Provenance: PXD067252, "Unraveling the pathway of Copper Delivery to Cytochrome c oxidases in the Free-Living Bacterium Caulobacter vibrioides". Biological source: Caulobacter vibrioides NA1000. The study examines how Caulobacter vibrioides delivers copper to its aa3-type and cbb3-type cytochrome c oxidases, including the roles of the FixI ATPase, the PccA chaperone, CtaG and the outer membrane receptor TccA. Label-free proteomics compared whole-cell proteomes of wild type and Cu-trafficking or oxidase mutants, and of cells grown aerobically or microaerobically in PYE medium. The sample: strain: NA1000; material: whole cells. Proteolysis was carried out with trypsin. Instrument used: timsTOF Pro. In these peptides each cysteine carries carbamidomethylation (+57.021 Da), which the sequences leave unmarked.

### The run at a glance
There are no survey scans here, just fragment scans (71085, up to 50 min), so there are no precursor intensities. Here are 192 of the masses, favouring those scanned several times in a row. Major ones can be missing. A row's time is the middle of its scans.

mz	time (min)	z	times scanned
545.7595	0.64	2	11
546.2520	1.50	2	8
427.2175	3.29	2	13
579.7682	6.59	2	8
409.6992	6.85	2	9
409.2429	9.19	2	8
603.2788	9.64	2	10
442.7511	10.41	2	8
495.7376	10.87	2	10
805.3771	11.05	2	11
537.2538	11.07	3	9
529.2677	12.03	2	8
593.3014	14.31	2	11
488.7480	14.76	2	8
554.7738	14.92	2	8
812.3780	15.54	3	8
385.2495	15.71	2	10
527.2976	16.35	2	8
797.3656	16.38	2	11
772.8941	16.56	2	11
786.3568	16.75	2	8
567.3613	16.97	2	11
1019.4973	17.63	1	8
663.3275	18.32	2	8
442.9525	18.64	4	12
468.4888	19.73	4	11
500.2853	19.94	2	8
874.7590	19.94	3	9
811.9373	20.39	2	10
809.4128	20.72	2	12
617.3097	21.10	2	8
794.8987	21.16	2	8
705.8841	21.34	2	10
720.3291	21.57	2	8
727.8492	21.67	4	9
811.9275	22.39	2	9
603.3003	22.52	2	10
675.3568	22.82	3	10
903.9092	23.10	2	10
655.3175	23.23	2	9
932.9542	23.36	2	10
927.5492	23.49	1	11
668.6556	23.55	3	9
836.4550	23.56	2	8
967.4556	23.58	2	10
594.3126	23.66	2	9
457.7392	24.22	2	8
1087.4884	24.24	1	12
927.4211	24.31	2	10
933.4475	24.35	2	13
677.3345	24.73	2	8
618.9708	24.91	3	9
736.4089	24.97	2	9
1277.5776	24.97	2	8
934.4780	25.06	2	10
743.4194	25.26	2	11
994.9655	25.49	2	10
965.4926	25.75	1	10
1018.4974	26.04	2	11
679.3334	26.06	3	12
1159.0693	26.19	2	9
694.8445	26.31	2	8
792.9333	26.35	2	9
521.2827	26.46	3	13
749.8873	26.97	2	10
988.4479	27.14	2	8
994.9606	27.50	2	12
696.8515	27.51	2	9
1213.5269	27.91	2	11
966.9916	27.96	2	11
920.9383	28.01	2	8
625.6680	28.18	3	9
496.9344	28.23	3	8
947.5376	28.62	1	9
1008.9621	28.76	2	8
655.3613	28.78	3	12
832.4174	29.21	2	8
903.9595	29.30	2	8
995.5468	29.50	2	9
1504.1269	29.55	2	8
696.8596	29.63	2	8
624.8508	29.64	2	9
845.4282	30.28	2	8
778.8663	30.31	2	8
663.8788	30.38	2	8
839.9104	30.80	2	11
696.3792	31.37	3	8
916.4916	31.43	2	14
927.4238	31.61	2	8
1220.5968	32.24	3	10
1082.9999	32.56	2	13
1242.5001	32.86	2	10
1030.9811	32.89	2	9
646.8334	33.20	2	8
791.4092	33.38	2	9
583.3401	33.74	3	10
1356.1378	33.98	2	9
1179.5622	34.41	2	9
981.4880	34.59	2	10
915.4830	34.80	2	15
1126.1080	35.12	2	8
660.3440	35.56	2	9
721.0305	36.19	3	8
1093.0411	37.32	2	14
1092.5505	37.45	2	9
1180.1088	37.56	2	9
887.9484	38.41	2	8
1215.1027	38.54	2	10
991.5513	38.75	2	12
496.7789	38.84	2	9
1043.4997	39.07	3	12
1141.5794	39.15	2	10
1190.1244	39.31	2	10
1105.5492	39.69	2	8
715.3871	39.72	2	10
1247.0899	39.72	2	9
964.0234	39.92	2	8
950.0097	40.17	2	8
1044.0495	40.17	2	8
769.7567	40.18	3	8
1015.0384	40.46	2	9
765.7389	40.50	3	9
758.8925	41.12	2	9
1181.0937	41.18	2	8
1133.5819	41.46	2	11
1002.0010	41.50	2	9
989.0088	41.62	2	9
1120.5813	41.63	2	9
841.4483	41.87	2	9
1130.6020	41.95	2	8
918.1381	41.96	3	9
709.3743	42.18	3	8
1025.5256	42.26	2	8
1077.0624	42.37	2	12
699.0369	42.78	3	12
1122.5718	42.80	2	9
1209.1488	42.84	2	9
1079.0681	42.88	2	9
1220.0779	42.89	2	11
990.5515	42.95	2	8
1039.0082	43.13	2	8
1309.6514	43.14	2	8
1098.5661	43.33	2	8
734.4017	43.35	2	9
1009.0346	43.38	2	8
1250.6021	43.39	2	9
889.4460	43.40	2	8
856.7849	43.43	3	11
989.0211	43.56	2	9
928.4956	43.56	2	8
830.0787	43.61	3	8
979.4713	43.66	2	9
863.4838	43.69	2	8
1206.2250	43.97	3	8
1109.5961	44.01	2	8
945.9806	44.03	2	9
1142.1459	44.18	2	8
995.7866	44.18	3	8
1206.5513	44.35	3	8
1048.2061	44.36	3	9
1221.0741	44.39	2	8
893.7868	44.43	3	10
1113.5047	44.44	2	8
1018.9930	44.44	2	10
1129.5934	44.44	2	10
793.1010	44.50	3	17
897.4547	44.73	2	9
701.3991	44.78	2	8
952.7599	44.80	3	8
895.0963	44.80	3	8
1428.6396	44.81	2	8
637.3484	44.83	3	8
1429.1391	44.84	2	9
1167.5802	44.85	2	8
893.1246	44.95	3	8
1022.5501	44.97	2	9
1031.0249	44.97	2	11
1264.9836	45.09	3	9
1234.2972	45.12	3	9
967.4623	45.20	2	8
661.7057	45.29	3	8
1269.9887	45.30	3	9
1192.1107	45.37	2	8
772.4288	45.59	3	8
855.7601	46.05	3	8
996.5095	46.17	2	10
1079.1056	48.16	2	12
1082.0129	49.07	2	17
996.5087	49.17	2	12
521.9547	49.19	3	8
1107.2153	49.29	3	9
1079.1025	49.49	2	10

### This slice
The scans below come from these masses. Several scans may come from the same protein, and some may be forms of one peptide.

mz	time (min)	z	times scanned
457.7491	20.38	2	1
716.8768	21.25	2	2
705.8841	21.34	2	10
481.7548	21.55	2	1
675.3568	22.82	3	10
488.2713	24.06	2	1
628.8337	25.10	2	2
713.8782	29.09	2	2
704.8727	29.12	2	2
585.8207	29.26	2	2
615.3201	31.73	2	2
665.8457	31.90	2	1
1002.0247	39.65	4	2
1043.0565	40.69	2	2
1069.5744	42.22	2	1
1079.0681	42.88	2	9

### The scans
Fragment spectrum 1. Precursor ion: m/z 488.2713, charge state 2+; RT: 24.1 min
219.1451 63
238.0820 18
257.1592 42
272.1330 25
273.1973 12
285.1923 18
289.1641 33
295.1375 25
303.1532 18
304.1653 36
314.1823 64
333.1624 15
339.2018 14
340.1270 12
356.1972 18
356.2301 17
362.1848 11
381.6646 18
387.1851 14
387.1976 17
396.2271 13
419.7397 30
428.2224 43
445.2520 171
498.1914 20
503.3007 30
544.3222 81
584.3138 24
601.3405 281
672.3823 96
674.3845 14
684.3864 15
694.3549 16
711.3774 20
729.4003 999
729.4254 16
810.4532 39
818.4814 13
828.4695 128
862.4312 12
Ranked matches:
1. FVGAGVGVNR - 99%
Source protein: Outer membrane protein (CCNA_03609, A0A0H3CCM9)
Fragment annotation:
m/z 219.1451: a2+
m/z 272.1330: y2-NH3+
m/z 289.1641: y2+
m/z 304.1653: b3+
m/z 428.2224: y4-NH3+
m/z 445.2520: y4+
m/z 544.3222: y5+
m/z 584.3138: y6-NH3+
m/z 601.3405: y6+
m/z 672.3823: y7+
m/z 729.4003: y8+
m/z 828.4695: y9+

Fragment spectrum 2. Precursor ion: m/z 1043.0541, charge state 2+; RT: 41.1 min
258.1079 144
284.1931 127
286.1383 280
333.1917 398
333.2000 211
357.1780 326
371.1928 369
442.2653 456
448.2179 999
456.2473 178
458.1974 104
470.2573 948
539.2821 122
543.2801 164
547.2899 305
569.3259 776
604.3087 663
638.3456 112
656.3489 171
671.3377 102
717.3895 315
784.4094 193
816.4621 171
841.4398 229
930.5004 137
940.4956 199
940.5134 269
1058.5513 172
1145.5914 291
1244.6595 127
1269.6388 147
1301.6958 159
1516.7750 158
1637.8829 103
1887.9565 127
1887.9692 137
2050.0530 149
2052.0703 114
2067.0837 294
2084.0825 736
Ranked matches:
1. VADALVSQGVSQNVLGVDWK - 99%
Source protein: Outer membrane protein (CCNA_03609, A0A0H3CCM9)
Fragment annotation:
m/z 258.1079: int ADA
m/z 286.1383: b3+
m/z 333.1917: y2+
m/z 357.1780: b4+
m/z 371.1928: int ADAL
m/z 442.2653: a5+
m/z 448.2179: y3+
m/z 470.2573: b5+
m/z 547.2899: y4+
m/z 569.3259: b6+
m/z 604.3087: y5+
m/z 638.3456: b7-H2O+
m/z 656.3489: b7+
m/z 717.3895: y6+
m/z 784.4094: b8+
m/z 816.4621: y7+
m/z 841.4398: b9+
m/z 930.5004: y8+
m/z 940.5134: b10+
m/z 1058.5513: y9+
m/z 1145.5914: y10+
m/z 1244.6595: y11+
m/z 1269.6388: b13+
m/z 1301.6958: y12+
m/z 1516.7750: y14+
m/z 1637.8829: b17+

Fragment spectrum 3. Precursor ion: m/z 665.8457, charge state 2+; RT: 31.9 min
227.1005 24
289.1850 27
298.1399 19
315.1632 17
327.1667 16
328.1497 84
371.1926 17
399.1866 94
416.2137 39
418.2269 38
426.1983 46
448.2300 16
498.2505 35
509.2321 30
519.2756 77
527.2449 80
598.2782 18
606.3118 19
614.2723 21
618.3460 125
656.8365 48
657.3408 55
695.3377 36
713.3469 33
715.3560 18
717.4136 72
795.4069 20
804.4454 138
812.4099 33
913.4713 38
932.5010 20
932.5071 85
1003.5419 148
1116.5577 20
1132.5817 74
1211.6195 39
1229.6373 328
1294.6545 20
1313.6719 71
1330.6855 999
Ranked matches:
1. TPEAQSVVTEAAK - 99%
Source protein: Outer membrane protein (CCNA_03609, A0A0H3CCM9)
Fragment annotation:
m/z 227.1005: int PE
m/z 289.1850: y3+
m/z 298.1399: int PEA
m/z 315.1632: int QSV
m/z 328.1497: b3+
m/z 371.1926: a4+
m/z 399.1866: b4+
m/z 418.2269: y4+
m/z 426.1983: int PEAQ
m/z 509.2321: b5-H2O+
m/z 519.2756: y5+
m/z 527.2449: b5+
m/z 606.3118: y12-H2O++
m/z 614.2723: b6+
m/z 618.3460: y6+
m/z 656.8365: precursor-H2O++
m/z 657.3408: precursor-NH3++
m/z 695.3377: b7-H2O+
m/z 713.3469: b7+
m/z 717.4136: y7+
m/z 804.4454: y8+
m/z 812.4099: b8+
m/z 913.4713: b9+
m/z 932.5071: y9+
m/z 1003.5419: y10+
m/z 1132.5817: y11+
m/z 1211.6195: y12-H2O+
m/z 1229.6373: y12+
m/z 1330.6855: precursor+

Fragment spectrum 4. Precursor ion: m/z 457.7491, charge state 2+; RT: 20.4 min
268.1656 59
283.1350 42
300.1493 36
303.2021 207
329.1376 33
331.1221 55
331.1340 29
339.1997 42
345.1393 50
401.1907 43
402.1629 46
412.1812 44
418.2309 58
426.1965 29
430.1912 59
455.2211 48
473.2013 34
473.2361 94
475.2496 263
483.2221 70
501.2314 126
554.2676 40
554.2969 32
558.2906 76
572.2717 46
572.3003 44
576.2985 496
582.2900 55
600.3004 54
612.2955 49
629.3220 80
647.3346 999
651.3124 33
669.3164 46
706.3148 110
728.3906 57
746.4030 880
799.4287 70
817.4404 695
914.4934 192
Ranked matches:
1. PAVATGDGVK - 99%
Source protein: Outer membrane protein (CCNA_03609, A0A0H3CCM9)
Fragment annotation:
m/z 268.1656: b3+
m/z 303.2021: y3+
m/z 331.1221: int TGDG
m/z 339.1997: b4+
m/z 345.1393: int ATGD
m/z 418.2309: y4+
m/z 475.2496: y5+
m/z 558.2906: y6-H2O+
m/z 576.2985: y6+
m/z 612.2955: b7+
m/z 629.3220: y7-H2O+
m/z 647.3346: y7+
m/z 651.3124: b8-H2O+
m/z 669.3164: b8+
m/z 728.3906: y8-H2O+
m/z 746.4030: y8+
m/z 799.4287: y9-H2O+
m/z 817.4404: y9+
m/z 914.4934: precursor+

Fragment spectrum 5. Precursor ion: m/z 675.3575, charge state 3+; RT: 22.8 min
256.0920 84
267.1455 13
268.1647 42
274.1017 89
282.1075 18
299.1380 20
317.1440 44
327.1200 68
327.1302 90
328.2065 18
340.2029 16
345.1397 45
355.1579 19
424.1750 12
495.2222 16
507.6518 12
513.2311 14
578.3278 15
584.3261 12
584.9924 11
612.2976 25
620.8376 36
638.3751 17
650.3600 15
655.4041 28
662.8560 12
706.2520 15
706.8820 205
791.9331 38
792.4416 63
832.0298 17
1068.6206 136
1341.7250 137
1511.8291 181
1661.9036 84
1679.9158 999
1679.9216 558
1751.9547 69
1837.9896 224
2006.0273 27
Ranked matches:
1. GESAPAVATGDGVKEPLNRR - 99%
Source protein: Outer membrane protein (CCNA_03609, A0A0H3CCM9)
Fragment annotation:
m/z 256.0920: b3-H2O+
m/z 268.1647: int PAV
m/z 274.1017: b3+
m/z 317.1440: a4+
m/z 327.1302: b4-H2O+
m/z 328.2065: y5++
m/z 345.1397: b4+
m/z 424.1750: b5-H2O+
m/z 495.2222: b6-H2O+
m/z 513.2311: b6+
m/z 584.3261: y17+++
m/z 612.2976: b7+
m/z 620.8376: y11++
m/z 638.3751: y5-NH3+
m/z 655.4041: y5+
m/z 662.8560: y12-NH3++
m/z 706.8820: y13++
m/z 791.9331: y15++
m/z 792.4416: y15++ 13C
m/z 1068.6206: y9+
m/z 1341.7250: y12+
m/z 1511.8291: y14+
m/z 1661.9036: y16-H2O+
m/z 1679.9216: y16+
m/z 1837.9896: y18+

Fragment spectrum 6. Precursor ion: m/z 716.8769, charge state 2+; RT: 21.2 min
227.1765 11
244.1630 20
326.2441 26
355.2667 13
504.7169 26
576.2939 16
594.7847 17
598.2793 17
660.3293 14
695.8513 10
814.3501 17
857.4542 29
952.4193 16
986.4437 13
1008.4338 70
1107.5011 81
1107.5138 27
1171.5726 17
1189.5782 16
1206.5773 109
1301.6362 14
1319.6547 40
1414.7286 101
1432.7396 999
Ranked matches:
1. IIVVGHTDTSGSPK plus a sodium ion in place of a proton (+21.982 Da), site not determined - 90%
Source protein: Outer membrane protein (CCNA_03609, A0A0H3CCM9)
Fragment annotation:
m/z 227.1765: b2+
m/z 244.1630: y2+
m/z 326.2441: b3+
m/z 504.7169: y10++
m/z 576.2939: y6+
m/z 594.7847: y12-H2O++
m/z 660.3293: y13++
m/z 814.3501: y8+
m/z 857.4542: b8+
m/z 1008.4338: y10+
m/z 1107.5011: y11+
m/z 1171.5726: b12-H2O+
m/z 1189.5782: b12+
m/z 1206.5773: y12+
m/z 1301.6362: y13-H2O+
m/z 1319.6547: y13+
m/z 1432.7396: precursor+

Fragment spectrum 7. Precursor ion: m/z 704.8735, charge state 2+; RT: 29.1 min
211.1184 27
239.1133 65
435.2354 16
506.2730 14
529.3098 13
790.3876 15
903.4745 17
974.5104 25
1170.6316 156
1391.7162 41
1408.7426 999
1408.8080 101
Ranked matches: no peptide assigned

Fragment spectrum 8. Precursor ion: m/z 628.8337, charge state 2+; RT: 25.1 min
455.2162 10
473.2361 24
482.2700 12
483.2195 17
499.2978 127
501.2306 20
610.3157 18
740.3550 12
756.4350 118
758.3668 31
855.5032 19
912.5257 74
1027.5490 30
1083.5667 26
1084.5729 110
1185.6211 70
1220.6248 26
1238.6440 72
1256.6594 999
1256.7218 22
Ranked matches:
1. ATGDGVKEPLNR - 99%
Source protein: Outer membrane protein (CCNA_03609, A0A0H3CCM9)
Fragment annotation:
m/z 473.2361: a6+
m/z 482.2700: y4-NH3+
m/z 483.2195: b6-H2O+
m/z 499.2978: y4+
m/z 501.2306: b6+
m/z 740.3550: b8-H2O+
m/z 756.4350: y6+
m/z 758.3668: b8+
m/z 855.5032: y7+
m/z 912.5257: y8+
m/z 1027.5490: y9+
m/z 1084.5729: y10+
m/z 1185.6211: y11+
m/z 1256.6594: precursor+

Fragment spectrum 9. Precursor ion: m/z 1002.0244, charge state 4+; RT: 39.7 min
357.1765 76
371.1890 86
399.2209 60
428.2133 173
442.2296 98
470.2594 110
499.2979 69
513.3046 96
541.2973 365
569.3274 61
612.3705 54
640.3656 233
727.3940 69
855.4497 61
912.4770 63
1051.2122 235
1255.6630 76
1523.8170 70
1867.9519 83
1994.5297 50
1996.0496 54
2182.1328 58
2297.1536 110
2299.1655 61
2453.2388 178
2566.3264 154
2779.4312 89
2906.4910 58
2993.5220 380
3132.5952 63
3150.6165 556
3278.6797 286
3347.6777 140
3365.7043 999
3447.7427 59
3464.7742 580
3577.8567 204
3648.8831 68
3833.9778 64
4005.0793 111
Ranked matches:
1. AVADALVSQGVSQNVLGVDWKGESAPAVATGDGVKEPLNR - 90%
Source protein: Outer membrane protein (CCNA_03609, A0A0H3CCM9)
Fragment annotation:
m/z 357.1765: b4+
m/z 371.1890: int ADAL
m/z 399.2209: int DALV
m/z 428.2133: b5+
m/z 499.2979: y4+
m/z 513.3046: a6+
m/z 541.2973: b6+
m/z 612.3705: a7+
m/z 640.3656: b7+
m/z 727.3940: b8+
m/z 855.4497: b9+
m/z 912.4770: b10+
m/z 1523.8170: y15+
m/z 1867.9519: y19+
m/z 1996.0496: y20+
m/z 2182.1328: y21+
m/z 2297.1536: y22+
m/z 2453.2388: y24+
m/z 2566.3264: y25+
m/z 2779.4312: y27+
m/z 3278.6797: y32+
m/z 3347.6777: y33-H2O+
m/z 3365.7043: y33+
m/z 3447.7427: y34-NH3+
m/z 3464.7742: y34+
m/z 3577.8567: y35+
m/z 3648.8831: y36+
m/z 4005.0793: precursor+

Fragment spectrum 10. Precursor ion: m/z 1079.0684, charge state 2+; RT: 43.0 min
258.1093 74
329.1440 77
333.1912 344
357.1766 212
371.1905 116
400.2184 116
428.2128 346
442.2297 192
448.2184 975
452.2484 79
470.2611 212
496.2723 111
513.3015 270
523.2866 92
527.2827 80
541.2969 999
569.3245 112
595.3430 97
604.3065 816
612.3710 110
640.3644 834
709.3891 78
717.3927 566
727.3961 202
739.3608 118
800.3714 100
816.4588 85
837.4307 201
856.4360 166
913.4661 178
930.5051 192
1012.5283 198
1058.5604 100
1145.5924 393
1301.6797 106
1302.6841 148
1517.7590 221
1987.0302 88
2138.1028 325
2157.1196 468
Against scan 2, the neutral mass is about 72.03 Da heavier. Shared peaks include that scan's y3+, y5+, y6+, y7+, y8+, y9+, y10+ and y12+. Shifted by that mass: that scan's b8+ to 856.4360 (b9+ here), b9+ to 913.4661 (b10+ here), b10+ to 1012.5283 (b11+ here).
Ranked matches:
1. AVADALVSQ[Deamidated]GVSQNVLGVDWK - 98%
Source protein: Outer membrane protein (CCNA_03609, A0A0H3CCM9)
Fragment annotation:
m/z 258.1093: int ADA
m/z 333.1912: y2+
m/z 357.1766: b4+
m/z 371.1905: int ADAL
m/z 400.2184: a5+
m/z 428.2128: b5+
m/z 448.2184: y3+
m/z 513.3015: a6+
m/z 523.2866: b6-H2O+
m/z 541.2969: b6+
m/z 604.3065: y5+
m/z 612.3710: a7+
m/z 640.3644: b7+
m/z 709.3891: b8-H2O+
m/z 717.3927: y6+
m/z 727.3961: b8+
m/z 816.4588: y7+
m/z 856.4360: b9+
m/z 913.4661: b10+
m/z 930.5051: y8+
m/z 1012.5283: b11+
m/z 1058.5604: y9+
m/z 1145.5924: y10+
m/z 1301.6797: y12+
m/z 1302.6841: y12+ 13C
m/z 1517.7590: y14+
m/z 2157.1196: precursor+

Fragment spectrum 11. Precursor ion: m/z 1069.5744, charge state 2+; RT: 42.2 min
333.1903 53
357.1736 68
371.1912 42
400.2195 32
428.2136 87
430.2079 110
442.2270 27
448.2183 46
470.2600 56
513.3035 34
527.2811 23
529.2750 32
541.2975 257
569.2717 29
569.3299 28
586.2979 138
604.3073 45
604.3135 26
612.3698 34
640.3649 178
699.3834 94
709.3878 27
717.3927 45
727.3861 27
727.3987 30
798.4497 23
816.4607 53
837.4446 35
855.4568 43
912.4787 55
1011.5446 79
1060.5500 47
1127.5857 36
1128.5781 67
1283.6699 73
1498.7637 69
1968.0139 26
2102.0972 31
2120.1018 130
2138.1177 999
Ranked matches: no confident match

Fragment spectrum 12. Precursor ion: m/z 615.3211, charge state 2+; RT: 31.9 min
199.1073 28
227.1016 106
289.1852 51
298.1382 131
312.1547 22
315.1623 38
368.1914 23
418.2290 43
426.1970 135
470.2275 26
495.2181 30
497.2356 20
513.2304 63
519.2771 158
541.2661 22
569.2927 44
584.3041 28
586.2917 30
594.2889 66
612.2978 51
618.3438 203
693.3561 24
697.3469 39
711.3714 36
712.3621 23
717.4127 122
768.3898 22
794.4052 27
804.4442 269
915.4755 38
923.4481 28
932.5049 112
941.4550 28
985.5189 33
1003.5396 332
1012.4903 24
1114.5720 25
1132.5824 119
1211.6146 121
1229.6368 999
Compared with scan 3, the neutral mass is about 101.05 Da lighter. The peaks in common include that scan's y4+, y5+, y6+, y7+, y8+, y9+, y10+ and y11+. Shifted by that mass: that scan's b3+ to 227.1016 (b2+ here), b4+ to 298.1382 (b3+ here), b5+ to 426.1970 (b4+ here), b6+ to 513.2304 (b5+ here), b7+ to 612.2978 (b6+ here).
Ranked matches:
1. PEAQSVVTEAAK - 99%
Source protein: Outer membrane protein (CCNA_03609, A0A0H3CCM9)
Fragment annotation:
m/z 199.1073: a2+
m/z 227.1016: b2+
m/z 289.1852: y3+
m/z 298.1382: b3+
m/z 418.2290: y4+
m/z 426.1970: b4+
m/z 495.2181: b5-H2O+
m/z 513.2304: b5+
m/z 519.2771: y5+
m/z 584.3041: a6+
m/z 594.2889: b6-H2O+
m/z 612.2978: b6+
m/z 618.3438: y6+
m/z 693.3561: b7-H2O+
m/z 711.3714: b7+
m/z 717.4127: y7+
m/z 794.4052: b8-H2O+
m/z 804.4442: y8+
m/z 915.4755: y9-NH3+
m/z 923.4481: b9-H2O+
m/z 932.5049: y9+
m/z 941.4550: b9+
m/z 1003.5396: y10+
m/z 1012.4903: b10+
m/z 1114.5720: y11-H2O+
m/z 1132.5824: y11+
m/z 1229.6368: precursor+

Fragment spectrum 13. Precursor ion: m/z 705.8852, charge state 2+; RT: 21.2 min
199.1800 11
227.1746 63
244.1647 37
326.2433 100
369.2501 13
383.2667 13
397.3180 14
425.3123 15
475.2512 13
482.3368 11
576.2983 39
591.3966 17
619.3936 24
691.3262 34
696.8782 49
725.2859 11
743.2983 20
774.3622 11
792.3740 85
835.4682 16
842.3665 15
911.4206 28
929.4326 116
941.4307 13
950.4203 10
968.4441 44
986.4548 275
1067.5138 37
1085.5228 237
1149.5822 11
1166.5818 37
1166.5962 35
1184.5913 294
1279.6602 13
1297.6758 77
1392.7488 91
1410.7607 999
Relative to scan 6, the neutral mass is about 21.98 Da lighter. The peaks in common include that scan's b2+, b3+, y2+ and y6+. Moved by the same mass: scan 6's b8+ to 835.4682, y8+ to 792.3740, y10+ to 986.4548, y11+ to 1085.5228, y12+ to 1184.5913.
Ranked matches:
1. IIVVGHTDTSGSPK - 99%
Source protein: Outer membrane protein (CCNA_03609, A0A0H3CCM9)
Fragment annotation:
m/z 199.1800: a2+
m/z 227.1746: b2+
m/z 244.1647: y2+
m/z 326.2433: b3+
m/z 369.2501: int IVVG
m/z 397.3180: a4+
m/z 425.3123: b4+
m/z 475.2512: y5+
m/z 482.3368: b5+
m/z 576.2983: y6+
m/z 591.3966: a6+
m/z 619.3936: b6+
m/z 691.3262: y7+
m/z 696.8782: precursor-H2O++
m/z 774.3622: y8-H2O+
m/z 792.3740: y8+
m/z 835.4682: b8+
m/z 911.4206: y9-H2O+
m/z 929.4326: y9+
m/z 968.4441: y10-H2O+
m/z 986.4548: y10+
m/z 1067.5138: y11-H2O+
m/z 1085.5228: y11+
m/z 1149.5822: b12-H2O+
m/z 1166.5818: y12-H2O+
m/z 1184.5913: y12+
m/z 1279.6602: y13-H2O+
m/z 1297.6758: y13+
m/z 1410.7607: precursor+

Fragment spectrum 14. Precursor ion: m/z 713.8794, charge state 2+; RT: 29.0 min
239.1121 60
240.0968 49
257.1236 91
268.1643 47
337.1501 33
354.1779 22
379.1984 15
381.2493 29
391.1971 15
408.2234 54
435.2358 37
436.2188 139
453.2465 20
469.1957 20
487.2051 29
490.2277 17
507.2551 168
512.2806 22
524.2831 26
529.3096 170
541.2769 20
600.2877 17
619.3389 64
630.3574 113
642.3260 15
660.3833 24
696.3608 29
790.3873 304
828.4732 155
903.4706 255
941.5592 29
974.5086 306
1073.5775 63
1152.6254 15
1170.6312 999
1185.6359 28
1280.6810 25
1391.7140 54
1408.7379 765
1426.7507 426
Ranked matches:
1. QQPVALCTPGVTR - 99%
Source protein: Outer membrane protein (CCNA_03609, A0A0H3CCM9)
Fragment annotation:
m/z 239.1121: b2-H2O+
m/z 240.0968: b2-NH3+
m/z 257.1236: b2+
m/z 268.1643: int PVA
m/z 337.1501: b3-NH3+
m/z 354.1779: b3+
m/z 381.2493: int PVAL
m/z 435.2358: b4-H2O+
m/z 436.2188: b4-NH3+
m/z 453.2465: b4+
m/z 507.2551: b5-NH3+
m/z 512.2806: y5-NH3+
m/z 524.2831: b5+
m/z 529.3096: y5+
m/z 541.2769: int PVALC
m/z 630.3574: y6+
m/z 642.3260: int PVALCT
m/z 790.3873: y7+
m/z 903.4706: y8+
m/z 974.5086: y9+
m/z 1073.5775: y10+
m/z 1152.6254: y11-H2O+
m/z 1170.6312: y11+
m/z 1280.6810: y12-H2O+
m/z 1426.7507: precursor+
Another precursor seems to contribute: ELEDLPAPKPYR, charge 2, m/z 714.38; its peaks: b4+ 487.2051, b5+ 600.2877, y5+ 660.3833, y7+ 828.4732, y8+ 941.5592

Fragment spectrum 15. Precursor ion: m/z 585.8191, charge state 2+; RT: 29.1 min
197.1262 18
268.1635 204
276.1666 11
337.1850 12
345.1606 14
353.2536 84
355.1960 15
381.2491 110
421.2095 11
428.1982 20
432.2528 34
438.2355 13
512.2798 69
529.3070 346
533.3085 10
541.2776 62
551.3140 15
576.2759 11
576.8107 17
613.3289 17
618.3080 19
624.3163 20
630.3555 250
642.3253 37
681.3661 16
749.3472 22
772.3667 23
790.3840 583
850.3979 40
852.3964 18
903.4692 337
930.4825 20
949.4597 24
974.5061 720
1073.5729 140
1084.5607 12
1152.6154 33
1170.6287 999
Relative to scan 14, the neutral mass is about 256.12 Da lighter. The peaks in common include that scan's y5+, y6+, y7+, y8+, y9+ and y10+. Moved by the same mass: that scan's b4+ to 197.1262 (b2+ here), b5+ to 268.1635 (b3+ here).
Ranked matches:
1. PVALCTPGVTR - 99%
Source protein: Outer membrane protein (CCNA_03609, A0A0H3CCM9)
Fragment annotation:
m/z 197.1262: b2+
m/z 268.1635: b3+
m/z 276.1666: y2+
m/z 345.1606: int ALC
m/z 353.2536: a4+
m/z 355.1960: int TPGV
m/z 381.2491: b4+
m/z 432.2528: y4+
m/z 512.2798: y5-NH3+
m/z 529.3070: y5+
m/z 541.2776: b5+
m/z 576.8107: precursor-H2O++
m/z 613.3289: y6-NH3+
m/z 624.3163: b6-H2O+
m/z 630.3555: y6+
m/z 642.3253: b6+
m/z 772.3667: y7-H2O+
m/z 790.3840: y7+
m/z 903.4692: y8+
m/z 974.5061: y9+
m/z 1073.5729: y10+
m/z 1170.6287: precursor+

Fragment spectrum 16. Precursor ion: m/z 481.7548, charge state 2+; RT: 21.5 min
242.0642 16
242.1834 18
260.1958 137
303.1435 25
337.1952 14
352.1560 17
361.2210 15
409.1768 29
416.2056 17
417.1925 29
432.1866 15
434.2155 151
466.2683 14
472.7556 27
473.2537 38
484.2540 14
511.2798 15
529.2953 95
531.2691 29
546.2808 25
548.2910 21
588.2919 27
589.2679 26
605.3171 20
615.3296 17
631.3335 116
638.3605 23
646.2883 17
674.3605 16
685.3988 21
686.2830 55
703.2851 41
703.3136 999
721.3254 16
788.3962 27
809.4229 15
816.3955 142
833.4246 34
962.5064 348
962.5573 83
Ranked matches:
1. GGYRPGDLK - 99%
Source protein: Outer membrane protein (CCNA_03609, A0A0H3CCM9)
Fragment annotation:
m/z 242.1834: y2-H2O+
m/z 260.1958: y2+
m/z 352.1560: b7++
m/z 416.2056: b4-H2O+
m/z 417.1925: b4-NH3+
m/z 434.2155: b4+
m/z 472.7556: precursor-H2O++
m/z 511.2798: y5-H2O+
m/z 529.2953: y5+
m/z 531.2691: b5+
m/z 588.2919: b6+
m/z 685.3988: y6+
m/z 686.2830: b7-NH3+
m/z 703.3136: b7+
m/z 816.3955: b8+
m/z 962.5064: precursor+

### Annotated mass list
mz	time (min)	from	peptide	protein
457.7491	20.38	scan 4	PAVATGDGVK	Outer membrane protein (A0A0H3CCM9)
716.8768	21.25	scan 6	IIVVGHTDTSGSPK with a sodium ion in place of a proton (+21.982 Da); the site is not settled	Outer membrane protein (A0A0H3CCM9)
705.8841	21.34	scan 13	IIVVGHTDTSGSPK	Outer membrane protein (A0A0H3CCM9)
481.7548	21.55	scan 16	GGYRPGDLK	Outer membrane protein (A0A0H3CCM9)
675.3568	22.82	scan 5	GESAPAVATGDGVKEPLNRR	Outer membrane protein (A0A0H3CCM9)
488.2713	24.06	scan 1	FVGAGVGVNR	Outer membrane protein (A0A0H3CCM9)
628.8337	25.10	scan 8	ATGDGVKEPLNR	Outer membrane protein (A0A0H3CCM9)
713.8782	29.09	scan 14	QQPVALCTPGVTR	Outer membrane protein (A0A0H3CCM9)
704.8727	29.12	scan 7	unlabelled	-
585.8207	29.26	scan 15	PVALCTPGVTR	Outer membrane protein (A0A0H3CCM9)
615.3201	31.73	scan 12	PEAQSVVTEAAK	Outer membrane protein (A0A0H3CCM9)
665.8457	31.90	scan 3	TPEAQSVVTEAAK	Outer membrane protein (A0A0H3CCM9)
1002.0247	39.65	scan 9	AVADALVSQGVSQNVLGVDWKGESAPAVATGDGVKEPLNR	Outer membrane protein (A0A0H3CCM9)
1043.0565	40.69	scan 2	VADALVSQGVSQNVLGVDWK	Outer membrane protein (A0A0H3CCM9)
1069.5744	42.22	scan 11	unlabelled	-
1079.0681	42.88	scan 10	AVADALVSQ[Deamidated]GVSQNVLGVDWK	Outer membrane protein (A0A0H3CCM9)

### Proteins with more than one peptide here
- Scans 1, 2, 3, 4, 5, 6, 8, 9, 10, 12, 13, 14, 15 and 16: 13 peptides of Outer membrane protein (CCNA_03609, A0A0H3CCM9). These scans cover residues 85-93, 102-114, 150-159, 307-319, 329-342 and 354-394 of its 401 residues.